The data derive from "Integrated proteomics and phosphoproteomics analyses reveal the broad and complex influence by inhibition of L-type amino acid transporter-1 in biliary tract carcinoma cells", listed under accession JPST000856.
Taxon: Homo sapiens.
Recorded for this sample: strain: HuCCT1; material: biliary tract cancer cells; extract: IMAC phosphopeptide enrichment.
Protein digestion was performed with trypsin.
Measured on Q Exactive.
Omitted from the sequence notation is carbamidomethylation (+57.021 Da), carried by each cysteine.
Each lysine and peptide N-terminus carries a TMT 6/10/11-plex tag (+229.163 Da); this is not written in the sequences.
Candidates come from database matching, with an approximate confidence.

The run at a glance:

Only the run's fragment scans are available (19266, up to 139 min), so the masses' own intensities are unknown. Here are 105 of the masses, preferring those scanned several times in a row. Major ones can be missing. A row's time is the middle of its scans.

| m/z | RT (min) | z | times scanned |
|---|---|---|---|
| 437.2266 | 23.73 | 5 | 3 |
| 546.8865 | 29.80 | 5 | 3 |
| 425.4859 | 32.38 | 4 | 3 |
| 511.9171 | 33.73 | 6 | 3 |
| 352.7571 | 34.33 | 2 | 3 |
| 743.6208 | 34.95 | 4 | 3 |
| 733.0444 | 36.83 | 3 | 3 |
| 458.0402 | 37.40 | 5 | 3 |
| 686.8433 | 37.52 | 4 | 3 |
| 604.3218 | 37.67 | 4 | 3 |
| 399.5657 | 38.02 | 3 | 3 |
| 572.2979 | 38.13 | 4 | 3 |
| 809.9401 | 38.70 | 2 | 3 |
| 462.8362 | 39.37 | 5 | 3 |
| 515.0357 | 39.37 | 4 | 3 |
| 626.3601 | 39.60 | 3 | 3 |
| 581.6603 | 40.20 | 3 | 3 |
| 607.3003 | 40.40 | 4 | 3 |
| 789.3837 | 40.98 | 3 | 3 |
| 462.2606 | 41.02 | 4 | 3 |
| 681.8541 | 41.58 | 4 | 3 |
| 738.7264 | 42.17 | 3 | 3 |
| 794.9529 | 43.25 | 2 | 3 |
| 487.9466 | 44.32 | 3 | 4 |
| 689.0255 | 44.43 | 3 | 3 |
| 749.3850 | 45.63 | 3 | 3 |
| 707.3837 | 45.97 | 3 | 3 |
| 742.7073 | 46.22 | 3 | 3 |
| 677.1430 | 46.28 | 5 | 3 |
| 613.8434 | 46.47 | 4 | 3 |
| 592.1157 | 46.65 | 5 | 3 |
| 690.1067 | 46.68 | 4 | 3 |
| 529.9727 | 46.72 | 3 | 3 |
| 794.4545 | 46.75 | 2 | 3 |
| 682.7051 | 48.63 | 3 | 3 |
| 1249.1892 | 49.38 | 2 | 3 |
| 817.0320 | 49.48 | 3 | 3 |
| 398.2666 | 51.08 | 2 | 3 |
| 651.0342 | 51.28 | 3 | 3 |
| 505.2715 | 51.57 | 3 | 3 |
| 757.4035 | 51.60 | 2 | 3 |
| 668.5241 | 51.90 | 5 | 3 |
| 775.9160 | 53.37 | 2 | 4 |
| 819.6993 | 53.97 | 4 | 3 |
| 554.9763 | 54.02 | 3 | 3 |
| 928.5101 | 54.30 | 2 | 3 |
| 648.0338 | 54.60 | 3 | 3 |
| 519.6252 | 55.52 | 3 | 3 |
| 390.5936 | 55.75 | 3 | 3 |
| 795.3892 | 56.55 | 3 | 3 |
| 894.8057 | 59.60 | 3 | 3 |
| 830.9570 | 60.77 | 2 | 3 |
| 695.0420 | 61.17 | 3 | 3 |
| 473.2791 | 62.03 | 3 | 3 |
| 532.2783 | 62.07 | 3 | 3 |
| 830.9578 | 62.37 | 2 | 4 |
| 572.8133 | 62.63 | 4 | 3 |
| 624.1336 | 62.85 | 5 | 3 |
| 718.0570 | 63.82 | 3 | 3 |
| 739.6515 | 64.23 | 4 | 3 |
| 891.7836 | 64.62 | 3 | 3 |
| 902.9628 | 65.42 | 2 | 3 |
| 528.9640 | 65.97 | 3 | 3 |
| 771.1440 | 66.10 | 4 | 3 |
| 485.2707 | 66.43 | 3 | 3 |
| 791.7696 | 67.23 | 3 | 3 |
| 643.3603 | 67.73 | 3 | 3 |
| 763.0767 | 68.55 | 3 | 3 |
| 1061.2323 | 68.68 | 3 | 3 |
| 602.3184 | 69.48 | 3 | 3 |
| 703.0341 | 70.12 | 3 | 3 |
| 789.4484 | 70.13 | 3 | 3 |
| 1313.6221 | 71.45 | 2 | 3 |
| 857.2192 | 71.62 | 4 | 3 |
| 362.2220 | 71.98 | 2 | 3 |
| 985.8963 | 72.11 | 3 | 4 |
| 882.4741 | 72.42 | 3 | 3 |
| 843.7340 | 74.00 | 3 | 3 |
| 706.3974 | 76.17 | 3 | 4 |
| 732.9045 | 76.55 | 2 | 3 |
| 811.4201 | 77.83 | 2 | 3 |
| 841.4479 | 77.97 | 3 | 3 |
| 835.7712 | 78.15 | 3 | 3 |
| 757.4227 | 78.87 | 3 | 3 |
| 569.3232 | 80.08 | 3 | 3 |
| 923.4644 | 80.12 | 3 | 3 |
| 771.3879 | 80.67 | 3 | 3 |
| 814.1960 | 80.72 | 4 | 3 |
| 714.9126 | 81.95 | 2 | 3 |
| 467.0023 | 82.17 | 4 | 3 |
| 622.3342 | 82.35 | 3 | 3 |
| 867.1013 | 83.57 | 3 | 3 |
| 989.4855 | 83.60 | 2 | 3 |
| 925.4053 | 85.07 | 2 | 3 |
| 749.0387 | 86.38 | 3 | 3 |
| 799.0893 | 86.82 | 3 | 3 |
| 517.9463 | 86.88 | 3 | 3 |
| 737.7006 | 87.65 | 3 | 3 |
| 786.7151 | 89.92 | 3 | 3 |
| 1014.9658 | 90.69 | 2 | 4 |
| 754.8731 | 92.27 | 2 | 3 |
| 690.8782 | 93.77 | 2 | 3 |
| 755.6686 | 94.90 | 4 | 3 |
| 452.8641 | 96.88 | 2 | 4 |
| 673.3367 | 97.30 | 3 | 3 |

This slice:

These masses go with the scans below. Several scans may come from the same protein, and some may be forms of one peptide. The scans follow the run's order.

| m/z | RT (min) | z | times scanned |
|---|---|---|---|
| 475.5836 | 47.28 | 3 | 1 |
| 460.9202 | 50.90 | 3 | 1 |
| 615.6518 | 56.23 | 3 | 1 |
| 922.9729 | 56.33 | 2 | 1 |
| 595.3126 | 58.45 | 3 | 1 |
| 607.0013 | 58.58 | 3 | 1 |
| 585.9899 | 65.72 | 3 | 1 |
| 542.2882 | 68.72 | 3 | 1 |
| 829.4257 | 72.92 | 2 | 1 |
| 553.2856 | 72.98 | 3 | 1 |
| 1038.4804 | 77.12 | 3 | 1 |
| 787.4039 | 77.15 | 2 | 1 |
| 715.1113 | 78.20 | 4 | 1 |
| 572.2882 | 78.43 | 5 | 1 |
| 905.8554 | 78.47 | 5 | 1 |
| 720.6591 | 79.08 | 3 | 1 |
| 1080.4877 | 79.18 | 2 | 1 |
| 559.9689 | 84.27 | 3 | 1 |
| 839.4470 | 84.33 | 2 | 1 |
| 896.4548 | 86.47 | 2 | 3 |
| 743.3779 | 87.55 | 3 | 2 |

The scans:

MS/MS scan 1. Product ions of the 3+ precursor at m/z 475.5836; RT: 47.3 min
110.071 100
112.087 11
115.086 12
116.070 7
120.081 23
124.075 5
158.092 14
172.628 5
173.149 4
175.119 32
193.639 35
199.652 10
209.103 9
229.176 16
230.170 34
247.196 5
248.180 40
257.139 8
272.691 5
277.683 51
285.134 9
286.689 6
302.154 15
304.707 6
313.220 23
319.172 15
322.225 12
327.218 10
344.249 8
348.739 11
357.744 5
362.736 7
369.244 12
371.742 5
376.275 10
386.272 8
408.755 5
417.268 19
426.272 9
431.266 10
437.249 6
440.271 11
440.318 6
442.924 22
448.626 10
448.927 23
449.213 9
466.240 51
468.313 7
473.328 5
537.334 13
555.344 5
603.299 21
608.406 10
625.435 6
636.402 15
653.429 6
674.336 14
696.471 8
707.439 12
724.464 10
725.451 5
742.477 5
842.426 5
Fragment annotation:
y1 +R	175.119
y3 +GS	319.172
y4 +F	466.240
y5 +H	603.299
y5^2+	302.154
y6 +A	674.336
b1 +R	386.272
b1^2+	193.639
y1-17	158.092
y4-17	449.213
y8-98	842.426
b2-17	468.313
b3-98^2+	277.683
b4-98	653.429
b4-98^2+	327.218
b5-98	724.464
b5-98^2+	362.736
b6-98^2+	431.266
p-98^3+	442.924
internal AH	209.103
internal HF-28	257.139
internal HF	285.134
immonium H	110.071
immonium R-17	112.087
immonium F	120.081
whole tag	230.170
Candidate: RVS[+79.9663]VAHFGSR (99%)

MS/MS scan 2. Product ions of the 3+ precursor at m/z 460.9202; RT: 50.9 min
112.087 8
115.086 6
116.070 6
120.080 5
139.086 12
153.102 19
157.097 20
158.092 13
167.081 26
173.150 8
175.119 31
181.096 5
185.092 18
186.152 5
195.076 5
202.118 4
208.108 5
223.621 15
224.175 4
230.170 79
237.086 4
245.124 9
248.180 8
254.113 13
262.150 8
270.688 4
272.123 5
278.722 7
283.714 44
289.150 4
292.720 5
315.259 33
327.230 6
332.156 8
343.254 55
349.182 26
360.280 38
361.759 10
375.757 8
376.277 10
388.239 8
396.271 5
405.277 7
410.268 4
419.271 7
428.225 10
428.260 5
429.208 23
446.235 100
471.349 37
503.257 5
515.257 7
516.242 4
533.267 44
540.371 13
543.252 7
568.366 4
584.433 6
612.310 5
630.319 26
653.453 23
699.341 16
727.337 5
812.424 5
Fragment annotation: none
Candidate: unidentified

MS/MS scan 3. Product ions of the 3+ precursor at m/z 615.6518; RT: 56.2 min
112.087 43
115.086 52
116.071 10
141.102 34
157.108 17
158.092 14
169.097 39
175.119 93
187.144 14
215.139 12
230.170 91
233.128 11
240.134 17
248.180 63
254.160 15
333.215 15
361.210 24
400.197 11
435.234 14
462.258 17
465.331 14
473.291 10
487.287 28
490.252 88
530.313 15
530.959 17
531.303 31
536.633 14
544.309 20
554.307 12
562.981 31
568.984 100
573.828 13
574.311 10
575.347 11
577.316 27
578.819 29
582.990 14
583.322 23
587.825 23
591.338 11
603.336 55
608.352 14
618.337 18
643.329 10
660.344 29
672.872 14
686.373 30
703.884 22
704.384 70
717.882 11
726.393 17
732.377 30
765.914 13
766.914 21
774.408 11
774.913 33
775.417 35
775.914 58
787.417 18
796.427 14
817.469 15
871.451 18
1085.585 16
Fragment annotation:
y1 +R	175.119
y4 +PYR	591.338
b1 +M	361.210
b2 +E	490.252
b3 +I	603.336
b4 +T	704.384
b5 +I	817.469
b6^2+ +R	487.287
b7^2+ +N	544.309
y1-18	157.108
y1-17	158.092
y4-17	574.311
b4-18	686.373
b8-98^2+	578.819
a1	333.215
a2	462.258
a3	575.347
p-98^3+	582.990
immonium R-17	112.087
whole tag	230.170
p-98^3+ 13C	583.322
Candidate: MEITIRNS[+79.9663]PYRR (99%)

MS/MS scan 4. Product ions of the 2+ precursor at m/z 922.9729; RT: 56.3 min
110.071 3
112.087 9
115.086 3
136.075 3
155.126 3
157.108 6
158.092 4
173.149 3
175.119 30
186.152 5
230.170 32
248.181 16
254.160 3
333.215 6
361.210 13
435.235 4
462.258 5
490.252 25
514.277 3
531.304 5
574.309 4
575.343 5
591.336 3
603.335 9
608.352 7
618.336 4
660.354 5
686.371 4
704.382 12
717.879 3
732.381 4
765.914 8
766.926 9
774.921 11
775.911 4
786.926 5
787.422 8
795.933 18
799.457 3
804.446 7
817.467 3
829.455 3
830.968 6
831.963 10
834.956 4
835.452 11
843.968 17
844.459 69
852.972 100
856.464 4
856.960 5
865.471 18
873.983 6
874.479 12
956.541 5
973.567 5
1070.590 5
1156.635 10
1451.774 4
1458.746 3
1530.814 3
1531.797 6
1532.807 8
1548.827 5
The same neutral mass as scan 3, in a different charge state and at about the same time. Recurring here: that scan's b1, b2, b3, b4, b5, y1 and y4.
Fragment annotation:
y1 +R	175.119
y4 +PYR	591.336
b1 +M	361.210
b2 +E	490.252
b3 +I	603.335
b4 +T	704.382
b5 +I	817.467
b6 +R	973.567
y1-18	157.108
y1-17	158.092
y4-17	574.309
y5-98	660.354
b4-18	686.371
b5-18	799.457
b6-17	956.541
b7-17	1070.590
b8-98	1156.635
b11-98^2+	786.926
a1	333.215
a2	462.258
a3	575.343
p-98^2+	873.983
immonium R-17	112.087
immonium Y	136.075
whole tag	230.170
b11-98^2+ 13C	787.422
p-98^2+ 13C	874.479
Candidate: MEITIRNS[+79.9663]PYRR (99%)

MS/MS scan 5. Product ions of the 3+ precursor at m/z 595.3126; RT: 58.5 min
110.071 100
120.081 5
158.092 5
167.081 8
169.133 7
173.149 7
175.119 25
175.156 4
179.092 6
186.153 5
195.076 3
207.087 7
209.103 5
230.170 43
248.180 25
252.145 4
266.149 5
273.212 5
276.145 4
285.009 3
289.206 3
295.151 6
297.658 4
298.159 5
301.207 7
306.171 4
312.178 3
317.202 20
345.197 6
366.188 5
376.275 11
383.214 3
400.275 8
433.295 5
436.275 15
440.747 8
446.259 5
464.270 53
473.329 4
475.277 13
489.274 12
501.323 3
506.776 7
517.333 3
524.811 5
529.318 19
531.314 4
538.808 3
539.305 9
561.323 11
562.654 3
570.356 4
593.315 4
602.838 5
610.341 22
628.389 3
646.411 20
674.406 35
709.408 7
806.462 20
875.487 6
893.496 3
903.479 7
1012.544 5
Fragment annotation:
y1 +R	175.119
y2 +H	312.178
y3 +A	383.214
y5 +GV	539.305
y6 +A	610.341
y7 +V	709.408
y8 +P	806.462
b1 +S	317.202
b2 +F	464.270
b3 +P	561.323
b4 +L	674.406
y1-17	158.092
y2-17	295.151
y3-17	366.188
y6-17	593.315
y9-98	875.487
y10-98	1012.544
y10-98^2+	506.776
b2-18	446.259
b6-98^2+	440.747
b7-98^2+	489.274
b8-98^2+	538.808
b10-98^2+	602.838
a1	289.206
a2	436.275
a4	646.411
p-98^3+	562.654
internal AH	209.103
immonium H	110.071
immonium F	120.081
whole tag	230.170
Candidate: SFPLHS[+79.9663]PVAGVAHR (99%)

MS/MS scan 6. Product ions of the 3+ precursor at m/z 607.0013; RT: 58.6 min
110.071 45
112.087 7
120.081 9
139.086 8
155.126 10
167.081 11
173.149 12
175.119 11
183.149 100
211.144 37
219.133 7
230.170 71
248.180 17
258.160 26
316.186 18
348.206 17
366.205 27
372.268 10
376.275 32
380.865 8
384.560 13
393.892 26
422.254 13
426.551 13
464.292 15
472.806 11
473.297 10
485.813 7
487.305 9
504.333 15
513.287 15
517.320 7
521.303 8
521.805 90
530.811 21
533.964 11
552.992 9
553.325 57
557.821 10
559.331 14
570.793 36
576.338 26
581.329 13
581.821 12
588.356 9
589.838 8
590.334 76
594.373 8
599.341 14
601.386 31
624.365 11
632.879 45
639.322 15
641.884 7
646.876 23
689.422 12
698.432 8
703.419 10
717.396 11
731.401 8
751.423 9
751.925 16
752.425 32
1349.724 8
Fragment annotation:
y2 +IS	219.133
y3 +P	316.186
b2^2+ +KR	372.268
b5^2+ +S[+79.9663]DD	570.793
b6^2+ +H	639.322
b4-98^2+	464.292
b5-98^2+	521.805
b6-98^2+	590.334
b7-98^2+	646.876
b8-98^2+	703.419
immonium H	110.071
immonium R-17	112.087
whole tag	230.170
Candidate: KRS[+79.9663]DDHLIPIS (99%)

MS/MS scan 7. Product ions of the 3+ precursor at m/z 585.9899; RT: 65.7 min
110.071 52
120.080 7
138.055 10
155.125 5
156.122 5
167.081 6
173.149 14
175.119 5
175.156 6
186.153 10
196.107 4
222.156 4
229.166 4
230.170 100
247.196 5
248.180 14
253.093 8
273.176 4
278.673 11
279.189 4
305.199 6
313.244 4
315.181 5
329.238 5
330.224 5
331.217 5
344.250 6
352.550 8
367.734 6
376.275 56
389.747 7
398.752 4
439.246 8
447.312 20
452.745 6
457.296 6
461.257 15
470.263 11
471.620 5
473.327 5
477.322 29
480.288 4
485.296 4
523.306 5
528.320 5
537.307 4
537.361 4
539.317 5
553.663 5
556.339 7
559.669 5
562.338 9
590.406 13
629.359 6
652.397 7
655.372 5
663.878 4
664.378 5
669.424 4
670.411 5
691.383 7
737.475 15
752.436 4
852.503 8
Fragment annotation:
y1 +K	376.275
y2 +T	477.322
y3 +L	590.406
y4 +F	737.475
y5 +D	852.503
b3-98	556.339
b3-98^2+	278.673
b4-98	669.424
b6-98^2+	461.257
immonium H	110.071
immonium F	120.080
whole tag	230.170
Candidate: RTS[+79.9663]IHDFLTK (55%) or RT[+79.9663]SIHDFLTK (45%)

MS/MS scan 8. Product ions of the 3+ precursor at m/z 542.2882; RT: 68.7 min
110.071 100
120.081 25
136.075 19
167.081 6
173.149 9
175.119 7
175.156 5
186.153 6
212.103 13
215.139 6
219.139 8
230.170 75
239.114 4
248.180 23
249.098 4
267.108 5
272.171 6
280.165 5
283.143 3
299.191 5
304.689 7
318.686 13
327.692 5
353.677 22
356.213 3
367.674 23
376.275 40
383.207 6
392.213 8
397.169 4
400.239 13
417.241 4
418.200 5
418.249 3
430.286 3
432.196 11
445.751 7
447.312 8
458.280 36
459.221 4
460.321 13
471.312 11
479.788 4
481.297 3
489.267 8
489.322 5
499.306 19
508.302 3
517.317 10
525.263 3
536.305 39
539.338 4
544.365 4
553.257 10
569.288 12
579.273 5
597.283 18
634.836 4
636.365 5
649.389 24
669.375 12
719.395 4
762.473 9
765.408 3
Fragment annotation:
y1 +K	376.275
y2 +C	536.305
y3 +L	649.389
y4 +I	762.473
b1 +S[+79.9663]	397.169
b3 +TV	597.283
b4^2+ +H	367.674
b5^2+ +E	432.196
b2-98	400.239
b3-98	499.306
b3-18	579.273
b4-98	636.365
b4-98^2+	318.686
b5-98	765.408
b5-98^2+	383.207
a3	569.288
internal HE-28	239.114
internal HE-18	249.098
internal HE	267.108
immonium H	110.071
whole tag	230.170
Candidate: S[+79.9663]TVHEILCK (98%)

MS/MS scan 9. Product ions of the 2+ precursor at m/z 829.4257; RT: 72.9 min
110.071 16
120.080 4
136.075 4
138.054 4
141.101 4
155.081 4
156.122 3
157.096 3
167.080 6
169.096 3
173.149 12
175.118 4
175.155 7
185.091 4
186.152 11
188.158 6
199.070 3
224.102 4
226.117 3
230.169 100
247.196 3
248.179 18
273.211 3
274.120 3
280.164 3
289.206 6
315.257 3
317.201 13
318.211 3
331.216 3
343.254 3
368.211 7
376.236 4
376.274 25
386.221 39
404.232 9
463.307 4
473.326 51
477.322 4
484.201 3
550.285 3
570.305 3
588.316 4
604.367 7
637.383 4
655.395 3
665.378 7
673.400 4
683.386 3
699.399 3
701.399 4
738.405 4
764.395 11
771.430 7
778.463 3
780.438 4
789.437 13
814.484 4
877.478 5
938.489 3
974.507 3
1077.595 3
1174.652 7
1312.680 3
Fragment annotation:
y1 +K	376.274
y2 +P	473.326
y3 +M	604.367
y4 +C	764.395
y5 +I	877.478
y7 +SI	1077.595
y8 +P	1174.652
b1 +S	317.201
b2 +S[+79.9663]	484.201
b2-98	386.221
b4-98	570.305
b5-98	683.386
a1	289.206
p-98^2+	780.438
whole tag	230.169
Candidate: SS[+79.9663]PSIICMPK (98%)

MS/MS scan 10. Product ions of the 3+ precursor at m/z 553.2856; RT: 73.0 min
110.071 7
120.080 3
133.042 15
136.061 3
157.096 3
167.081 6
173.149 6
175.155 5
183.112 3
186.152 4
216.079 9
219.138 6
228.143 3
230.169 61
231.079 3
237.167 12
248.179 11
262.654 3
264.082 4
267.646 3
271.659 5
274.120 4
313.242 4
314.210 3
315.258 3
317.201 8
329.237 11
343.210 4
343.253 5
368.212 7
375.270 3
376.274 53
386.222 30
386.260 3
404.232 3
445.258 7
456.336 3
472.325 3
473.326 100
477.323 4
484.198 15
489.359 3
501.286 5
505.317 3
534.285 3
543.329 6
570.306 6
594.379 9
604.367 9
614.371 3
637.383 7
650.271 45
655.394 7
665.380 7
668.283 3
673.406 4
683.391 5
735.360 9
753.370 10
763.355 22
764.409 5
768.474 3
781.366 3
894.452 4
The same neutral mass as scan 9, at another charge and at about the same time. The peaks in common include scan 9's b1, b2, y1, y2 and y3.
Fragment annotation:
y1 +K	376.274
y2 +P	473.326
y2^2+	237.167
y3 +M	604.367
b1 +S	317.201
b2 +S[+79.9663]	484.198
b4 +PS	668.283
b5 +I	781.366
b6 +I	894.452
b2-98	386.222
b4-98	570.306
b4-18	650.271
b5-98	683.391
b5-18	763.355
a5	753.370
internal IC	274.120
immonium C(cam)	133.042
whole tag	230.169
Candidate: SS[+79.9663]PSIICMPK (95%)

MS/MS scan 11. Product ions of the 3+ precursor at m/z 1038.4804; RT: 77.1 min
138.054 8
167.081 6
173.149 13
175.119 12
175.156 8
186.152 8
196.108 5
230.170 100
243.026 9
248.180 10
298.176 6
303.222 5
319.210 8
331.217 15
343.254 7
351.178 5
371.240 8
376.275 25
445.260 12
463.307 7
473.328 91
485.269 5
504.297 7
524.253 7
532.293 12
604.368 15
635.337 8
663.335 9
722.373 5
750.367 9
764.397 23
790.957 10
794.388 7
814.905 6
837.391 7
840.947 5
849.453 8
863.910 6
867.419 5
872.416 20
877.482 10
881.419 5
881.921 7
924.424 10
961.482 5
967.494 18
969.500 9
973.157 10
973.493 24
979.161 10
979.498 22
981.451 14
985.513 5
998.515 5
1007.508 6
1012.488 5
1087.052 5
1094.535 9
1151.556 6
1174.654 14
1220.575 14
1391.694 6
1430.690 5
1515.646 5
Relative to scan 9, this peptide measures about 1455.58 Da heavier. Recurring here: scan 9's y1, y2, y3, y4, y5 and y8.
Fragment annotation:
y1 +K	376.275
y2 +P	473.328
y3 +M	604.368
y4 +C	764.397
y5 +I	877.482
y8 +PSI	1174.654
b1 +T	331.217
b2 +N	445.260
b3 +S	532.293
b4 +M	663.335
b5 +S	750.367
b6 +S	837.391
b7 +S	924.424
b8 +G	981.451
b9 +L	1094.535
b10 +G	1151.556
y13-98^2+	849.453
b11-98	1220.575
b14-98^2+	794.388
a1	303.222
a3	504.297
a4	635.337
a5	722.373
internal PSI	298.176
whole tag	230.170
Candidate: TNSMSSSGLGS[+79.9663]PNRSS[+79.9663]PSIICMPK (80%) or TNSMSSSGLGS[+79.9663]PNRS[+79.9663]SPSIICMPK (15%)

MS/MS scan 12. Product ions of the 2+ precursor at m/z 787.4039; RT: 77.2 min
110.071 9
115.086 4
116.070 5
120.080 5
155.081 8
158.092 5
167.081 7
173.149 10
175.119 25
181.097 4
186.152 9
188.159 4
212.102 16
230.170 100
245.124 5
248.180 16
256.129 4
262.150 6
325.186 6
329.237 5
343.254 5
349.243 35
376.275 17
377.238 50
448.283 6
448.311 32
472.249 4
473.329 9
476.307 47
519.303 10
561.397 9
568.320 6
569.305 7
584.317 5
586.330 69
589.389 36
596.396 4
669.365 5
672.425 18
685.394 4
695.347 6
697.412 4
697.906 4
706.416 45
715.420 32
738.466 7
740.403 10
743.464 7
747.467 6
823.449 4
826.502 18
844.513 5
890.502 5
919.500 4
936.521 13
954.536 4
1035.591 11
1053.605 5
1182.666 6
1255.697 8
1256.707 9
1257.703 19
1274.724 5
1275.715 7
Fragment annotation:
y1 +R	175.119
y2 +S	262.150
y5 +PNL	586.330
b1 +F	377.238
b2 +V	476.307
b3 +L	589.389
y1-17	158.092
y2-17	245.124
y4-17	472.249
y5-18	568.320
y5-17	569.305
y6-98	669.365
y7-98	740.403
b4-64	672.425
b5-64	743.464
b6-98	890.502
a1	349.243
a2	448.311
a3	561.397
internal PN	212.102
internal PNL	325.186
immonium F	120.080
whole tag	230.170
Candidate: FVLM[+15.9949]AT[+79.9663]PNLSR (99%)

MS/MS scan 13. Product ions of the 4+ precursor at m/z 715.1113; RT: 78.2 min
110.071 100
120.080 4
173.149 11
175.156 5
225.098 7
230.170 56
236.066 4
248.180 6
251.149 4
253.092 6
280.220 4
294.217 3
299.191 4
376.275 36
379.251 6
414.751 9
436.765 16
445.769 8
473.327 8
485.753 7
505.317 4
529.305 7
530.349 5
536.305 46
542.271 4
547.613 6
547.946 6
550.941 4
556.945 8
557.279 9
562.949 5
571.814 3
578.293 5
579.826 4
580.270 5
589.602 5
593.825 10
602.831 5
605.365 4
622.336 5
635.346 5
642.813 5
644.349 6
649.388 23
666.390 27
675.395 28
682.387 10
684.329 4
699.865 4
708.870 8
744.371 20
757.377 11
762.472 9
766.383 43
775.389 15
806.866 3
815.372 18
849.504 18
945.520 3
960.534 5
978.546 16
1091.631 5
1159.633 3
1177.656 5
Fragment annotation:
y1 +K	376.275
y2 +C	536.305
y3 +I	649.388
y4 +L	762.472
y5 +S	849.504
y6 +E	978.546
y7 +L	1091.631
b1^2+ +K	294.217
b4^2+ +TS[+79.9663]D	485.753
b6^2+ +AN	578.293
b7^2+ +E	642.813
b10^2+ +TED	815.372
b11^3+ +H	589.602
y6-18	960.534
b3-98^2+	379.251
b4-98^2+	436.765
b6-98^2+	529.305
b7-98^2+	593.825
b8-98^2+	644.349
b8-18^2+	684.329
b9-98^2+	708.870
b10-98^2+	766.383
b10-17^2+	806.866
internal DH-28	225.098
internal HL	251.149
internal DH	253.092
immonium H	110.071
whole tag	230.170
Candidate: KTS[+79.9663]DANETEDHLESLICK (65%) or KT[+79.9663]SDANETEDHLESLICK (30%)

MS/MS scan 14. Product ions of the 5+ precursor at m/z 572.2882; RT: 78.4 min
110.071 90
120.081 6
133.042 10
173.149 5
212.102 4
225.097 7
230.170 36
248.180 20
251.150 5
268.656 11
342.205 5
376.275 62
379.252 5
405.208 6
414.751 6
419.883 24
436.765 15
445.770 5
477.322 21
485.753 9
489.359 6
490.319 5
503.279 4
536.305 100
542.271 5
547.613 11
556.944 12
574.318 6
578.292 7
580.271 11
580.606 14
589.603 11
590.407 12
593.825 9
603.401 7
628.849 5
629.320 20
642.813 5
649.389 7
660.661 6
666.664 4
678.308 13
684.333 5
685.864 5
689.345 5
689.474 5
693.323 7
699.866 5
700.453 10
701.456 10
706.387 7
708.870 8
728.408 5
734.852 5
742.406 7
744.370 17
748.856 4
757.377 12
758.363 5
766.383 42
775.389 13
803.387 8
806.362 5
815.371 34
Fragment annotation:
y1 +K	376.275
y2 +C	536.305
y2^2+	268.656
y3 +I	649.389
b4^2+	485.753
b6^2+ +AN	578.292
b7^2+ +E	642.813
b10^2+ +TED	815.371
b11^3+ +H	589.603
b3-98^2+	379.252
b4-98^2+	436.765
b7-98^2+	593.825
b8-18^2+	684.333
b9-98^2+	708.870
b9-18^2+	748.856
b10-98^2+	766.383
b10-18^2+	806.362
internal HL	251.150
immonium H	110.071
immonium C(cam)	133.042
whole tag	230.170
Candidate: KTS[+79.9663]DANETEDHLESLICK (55%) or KT[+79.9663]SDANETEDHLESLICK (30%)

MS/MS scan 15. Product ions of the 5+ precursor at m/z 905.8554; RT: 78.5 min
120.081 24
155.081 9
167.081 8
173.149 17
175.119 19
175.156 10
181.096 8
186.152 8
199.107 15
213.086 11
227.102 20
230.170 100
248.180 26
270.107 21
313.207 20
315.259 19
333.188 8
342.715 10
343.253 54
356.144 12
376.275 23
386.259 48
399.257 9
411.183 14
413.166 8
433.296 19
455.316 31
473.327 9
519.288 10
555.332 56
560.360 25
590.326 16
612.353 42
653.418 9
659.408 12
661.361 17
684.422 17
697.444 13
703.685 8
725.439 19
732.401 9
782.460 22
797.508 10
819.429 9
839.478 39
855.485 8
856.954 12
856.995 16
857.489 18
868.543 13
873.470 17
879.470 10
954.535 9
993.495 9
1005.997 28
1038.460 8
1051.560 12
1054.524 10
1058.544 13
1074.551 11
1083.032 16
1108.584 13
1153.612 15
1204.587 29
Fragment annotation:
y1 +R	175.119
y3 +AS	333.188
y5 +SV	519.288
y6 +A	590.326
y7 +A	661.361
y8 +A	732.401
y9 +S	819.429
y11 +SS	993.495
y13 +PN	1204.587
b1 +L	343.253
b3 +PN[+0.9840]	555.332
b4 +G	612.353
b5 +L	725.439
b6 +G	782.460
b7 +G	839.478
y20-18^2+	1005.997
y21-18^2+	1054.524
y22-18^2+	1083.032
a1	315.259
a5	697.444
internal PN[+0.9840]G	270.107
internal PEE	356.144
internal PEEG	413.166
internal GFPK	659.408
immonium F	120.081
whole tag	230.170
Candidate: LPN[+0.9840]GLGGPNGFPKPT[+79.9663]PEEGPPELNRQSPNSSSAAASVASR selected as M+1 (90%)

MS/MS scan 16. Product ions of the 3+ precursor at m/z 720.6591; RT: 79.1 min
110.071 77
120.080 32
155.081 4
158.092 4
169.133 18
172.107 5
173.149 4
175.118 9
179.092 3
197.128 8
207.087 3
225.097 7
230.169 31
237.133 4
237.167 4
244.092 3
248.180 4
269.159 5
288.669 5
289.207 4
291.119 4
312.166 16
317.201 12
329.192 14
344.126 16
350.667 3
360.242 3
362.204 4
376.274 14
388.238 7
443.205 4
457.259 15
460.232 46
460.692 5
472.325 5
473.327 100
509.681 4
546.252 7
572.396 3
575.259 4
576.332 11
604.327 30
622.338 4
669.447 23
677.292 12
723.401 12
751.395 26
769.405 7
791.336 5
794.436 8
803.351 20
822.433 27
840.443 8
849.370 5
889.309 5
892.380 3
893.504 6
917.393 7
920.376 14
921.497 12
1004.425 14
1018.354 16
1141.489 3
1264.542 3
Fragment annotation:
y1 +R	175.118
y3 +PG	329.192
y4 +M	460.232
y5 +D	575.259
y7 +PM	803.351
y8 +N	917.393
y9 +S	1004.425
y10 +H	1141.489
b1 +S	317.201
b2 +A	388.238
b5 +S[+79.9663]FF	849.370
y1-17	158.092
y3-17	312.166
y4-17	443.205
b3-98	457.259
b4-98	604.327
b5-98	751.395
b6-98	822.433
b7-98	921.497
a1	289.207
a2	360.242
internal PG	155.081
internal HS-18	207.087
internal HS	225.097
internal VH	237.133
internal PMD	344.126
immonium H	110.071
immonium F	120.080
whole tag	230.169
Candidate: SAS[+79.9663]FFAVHSNPMDMPGR (99%)

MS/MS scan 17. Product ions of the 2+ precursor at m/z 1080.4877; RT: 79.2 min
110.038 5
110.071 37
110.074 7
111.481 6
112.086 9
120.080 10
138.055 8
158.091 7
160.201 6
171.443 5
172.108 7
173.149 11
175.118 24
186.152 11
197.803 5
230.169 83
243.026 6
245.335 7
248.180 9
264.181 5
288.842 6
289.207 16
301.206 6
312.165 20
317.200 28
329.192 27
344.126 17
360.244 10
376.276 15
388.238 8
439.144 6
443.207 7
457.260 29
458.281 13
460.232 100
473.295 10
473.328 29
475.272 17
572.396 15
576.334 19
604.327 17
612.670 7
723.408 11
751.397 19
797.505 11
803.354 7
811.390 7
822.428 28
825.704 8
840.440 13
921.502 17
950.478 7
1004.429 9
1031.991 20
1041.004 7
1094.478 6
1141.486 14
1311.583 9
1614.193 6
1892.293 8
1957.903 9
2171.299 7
Same neutral mass as scan 16, in a different charge state and at about the same time. Shared peaks include scan 16's b1, b2, y1, y3, y4, y7, y9 and y10.
Fragment annotation:
y1 +R	175.118
y3 +PG	329.192
y4 +M	460.232
y7 +PMD	803.354
y9 +SN	1004.429
y10 +H	1141.486
y12 +AV	1311.583
b1 +S	317.200
b2 +A	388.238
y1-17	158.091
y3-17	312.165
y4-17	443.207
b3-98	457.260
b4-98	604.327
b5-98	751.397
b6-98	822.428
b7-98	921.502
a1	289.207
a2	360.244
internal PMD	344.126
immonium H	110.071
immonium R-17	112.086
immonium F	120.080
whole tag	230.169
Candidate: SAS[+79.9663]FFAVHSNPMDMPGR (99%)

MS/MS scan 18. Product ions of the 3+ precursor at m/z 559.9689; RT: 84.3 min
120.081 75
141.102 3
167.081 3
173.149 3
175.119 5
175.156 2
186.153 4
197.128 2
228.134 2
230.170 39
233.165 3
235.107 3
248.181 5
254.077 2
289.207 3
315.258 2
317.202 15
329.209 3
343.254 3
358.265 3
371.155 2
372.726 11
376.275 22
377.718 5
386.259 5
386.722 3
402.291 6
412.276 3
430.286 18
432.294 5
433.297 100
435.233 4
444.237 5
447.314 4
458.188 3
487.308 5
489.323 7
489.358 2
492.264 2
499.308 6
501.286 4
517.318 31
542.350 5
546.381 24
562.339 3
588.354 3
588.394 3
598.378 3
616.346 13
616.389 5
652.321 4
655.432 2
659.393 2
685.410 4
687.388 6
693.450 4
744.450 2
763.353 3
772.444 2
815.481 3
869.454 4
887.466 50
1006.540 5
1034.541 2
Fragment annotation:
y1 +K	376.275
y2 +G	433.297
y3 +L	546.381
y4 +F	693.450
b1 +S	317.202
b2 +L	430.286
b3 +S	517.318
b4 +V	616.389
y1-18	358.265
b2-18	412.276
b3-18	499.308
b4-18	598.378
b5-98	685.410
b6-98	772.444
b7-98	887.466
b8-98	1034.541
a1	289.207
a2	402.291
a3	489.323
a4	588.394
immonium F	120.081
whole tag	230.170
Candidate: SLSVS[+79.9663]SDFLGK (65%) or SLSVSS[+79.9663]DFLGK (35%)

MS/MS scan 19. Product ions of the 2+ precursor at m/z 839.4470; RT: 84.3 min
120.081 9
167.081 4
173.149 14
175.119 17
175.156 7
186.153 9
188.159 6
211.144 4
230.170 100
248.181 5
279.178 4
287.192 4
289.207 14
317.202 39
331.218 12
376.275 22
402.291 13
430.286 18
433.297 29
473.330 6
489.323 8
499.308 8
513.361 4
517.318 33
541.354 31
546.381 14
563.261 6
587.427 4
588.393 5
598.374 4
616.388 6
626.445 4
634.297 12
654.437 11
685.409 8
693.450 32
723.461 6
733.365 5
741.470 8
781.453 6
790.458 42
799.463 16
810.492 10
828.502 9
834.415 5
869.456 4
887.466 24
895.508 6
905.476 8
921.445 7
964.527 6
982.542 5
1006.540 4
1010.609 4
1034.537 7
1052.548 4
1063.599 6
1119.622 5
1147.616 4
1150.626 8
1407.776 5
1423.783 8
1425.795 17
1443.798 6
Fragment annotation:
y1 +K	376.275
y2 +G	433.297
y3 +L	546.381
y4 +F	693.450
y6 +SD	895.508
b1 +S	317.202
b2 +L	430.286
b3 +S	517.318
b4 +V	616.388
y7-98	964.527
y8-98	1063.599
y9-98	1150.626
b3-18	499.308
b4-18	598.374
b5-98	685.409
b7-98	887.466
b8-98	1034.537
b9-98	1147.616
a1	289.207
a2	402.291
a3	489.323
a4	588.393
p-98^2+	790.458
immonium F	120.081
whole tag	230.170
Candidate: SLSVS[+79.9663]SDFLGK (95%)

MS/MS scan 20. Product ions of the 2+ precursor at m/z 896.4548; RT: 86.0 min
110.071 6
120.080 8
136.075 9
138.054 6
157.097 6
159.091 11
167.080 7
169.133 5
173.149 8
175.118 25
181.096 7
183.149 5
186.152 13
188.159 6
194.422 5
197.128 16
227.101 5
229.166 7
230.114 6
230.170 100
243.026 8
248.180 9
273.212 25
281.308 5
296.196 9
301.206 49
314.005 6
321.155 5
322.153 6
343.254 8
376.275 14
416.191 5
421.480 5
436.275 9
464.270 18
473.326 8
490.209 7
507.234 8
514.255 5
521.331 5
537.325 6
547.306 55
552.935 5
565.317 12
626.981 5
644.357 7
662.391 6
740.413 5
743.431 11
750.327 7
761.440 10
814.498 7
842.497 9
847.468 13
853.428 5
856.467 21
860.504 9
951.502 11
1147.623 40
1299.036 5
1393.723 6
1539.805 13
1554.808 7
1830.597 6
Fragment annotation:
y1 +R	175.118
y7	951.502
y9 +PV	1147.623
b1 +A	301.206
b2 +Y	464.270
y2-17	321.155
y3-17	507.234
y11-98	1393.723
b3-98	547.306
b4-98	644.357
b5-98	743.431
b6-98	842.497
a1	273.212
a2	436.275
p-98^2+	847.468
internal PV-28	169.133
internal PV	197.128
internal TQ	230.114
internal PVV	296.196
internal TQW	416.191
immonium Y	136.075
immonium W	159.091
whole tag	230.170
Candidate: AYT[+79.9663]PVVVTQWYR (99%)

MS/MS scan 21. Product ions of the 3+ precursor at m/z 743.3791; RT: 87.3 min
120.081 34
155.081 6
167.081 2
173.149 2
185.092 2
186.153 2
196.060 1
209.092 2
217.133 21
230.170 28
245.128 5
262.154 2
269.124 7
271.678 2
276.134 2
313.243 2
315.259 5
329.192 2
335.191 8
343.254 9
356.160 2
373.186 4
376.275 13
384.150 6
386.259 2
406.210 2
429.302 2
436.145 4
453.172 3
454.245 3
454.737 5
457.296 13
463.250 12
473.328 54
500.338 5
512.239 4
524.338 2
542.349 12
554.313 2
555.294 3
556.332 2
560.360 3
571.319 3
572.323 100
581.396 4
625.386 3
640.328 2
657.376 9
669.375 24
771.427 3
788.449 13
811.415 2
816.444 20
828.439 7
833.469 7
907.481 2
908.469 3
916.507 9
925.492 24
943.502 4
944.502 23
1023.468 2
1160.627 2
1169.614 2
Fragment annotation: none
Candidate: unknown

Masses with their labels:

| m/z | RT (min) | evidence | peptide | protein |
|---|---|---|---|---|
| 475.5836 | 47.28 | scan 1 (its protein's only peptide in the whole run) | RVS[+79.9663]VAHFGSR | LLGL2 (rests on one peptide) |
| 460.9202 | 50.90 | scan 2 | unknown | - |
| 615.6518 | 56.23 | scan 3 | MEITIRNS[+79.9663]PYRR | CDK11A (or a close relative) |
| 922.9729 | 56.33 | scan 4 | MEITIRNS[+79.9663]PYRR | CDK11A (or a close relative) |
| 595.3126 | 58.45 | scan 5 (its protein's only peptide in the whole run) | SFPLHS[+79.9663]PVAGVAHR | NEURL4 (rests on one peptide) |
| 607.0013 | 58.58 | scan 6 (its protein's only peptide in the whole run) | KRS[+79.9663]DDHLIPIS | MCOLN2 (rests on one peptide) |
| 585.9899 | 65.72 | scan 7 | RTS[+79.9663]IHDFLTK (site uncertain) | CCDC88A |
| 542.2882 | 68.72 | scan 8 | S[+79.9663]TVHEILCK | ANXA2 (or a close relative) |
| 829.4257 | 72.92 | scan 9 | SS[+79.9663]PSIICMPK | CNOT2 |
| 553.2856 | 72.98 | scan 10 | SS[+79.9663]PSIICMPK | CNOT2 |
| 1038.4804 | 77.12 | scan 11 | TNSMSSSGLGS[+79.9663]PNRSS[+79.9663]PSIICMPK (site uncertain) | CNOT2 |
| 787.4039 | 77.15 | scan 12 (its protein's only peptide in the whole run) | FVLM[+15.9949]AT[+79.9663]PNLSR | AGAP1 (rests on one peptide) |
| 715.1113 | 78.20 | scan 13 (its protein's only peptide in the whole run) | KTS[+79.9663]DANETEDHLESLICK (site uncertain) | NCBP1 (rests on one peptide) |
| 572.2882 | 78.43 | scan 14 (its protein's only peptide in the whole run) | KTS[+79.9663]DANETEDHLESLICK (site uncertain) | NCBP1 (rests on one peptide) |
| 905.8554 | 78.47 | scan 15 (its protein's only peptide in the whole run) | LPN[+0.9840]GLGGPNGFPKPT[+79.9663]PEEGPPELNRQSPNSSSAAASVASR selected as M+1 | IRF2BPL (rests on one peptide) |
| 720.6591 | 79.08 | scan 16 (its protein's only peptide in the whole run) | SAS[+79.9663]FFAVHSNPMDMPGR | FNIP1 (rests on one peptide) |
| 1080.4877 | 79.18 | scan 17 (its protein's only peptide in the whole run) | SAS[+79.9663]FFAVHSNPMDMPGR | FNIP1 (rests on one peptide) |
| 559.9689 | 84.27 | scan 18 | SLSVS[+79.9663]SDFLGK (site uncertain) | CCDC88A |
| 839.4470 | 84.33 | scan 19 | SLSVS[+79.9663]SDFLGK | CCDC88A |
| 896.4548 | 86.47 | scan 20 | AYT[+79.9663]PVVVTQWYR | CDK11A |
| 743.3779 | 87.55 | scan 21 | unknown | - |

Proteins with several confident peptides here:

- Scans 3, 4 and 20: 2 peptides of Cyclin-dependent kinase 11A (CDK11A, Q9UQ88). These scans cover residues 58-69 and 581-592 of its 783 residues. 1 of the peptides could also come from a close relative.
- Scans 7, 18 and 19: 2 peptides of Girdin (CCDC88A, Q3V6T2). These scans cover residues 1713-1723 and 1818-1827 of its 1871 residues.
- Scans 9, 10 and 11: 2 peptides of CCR4-NOT transcription complex subunit 2 (CNOT2, Q9NZN8). These scans cover residues 155-178 of its 540 residues.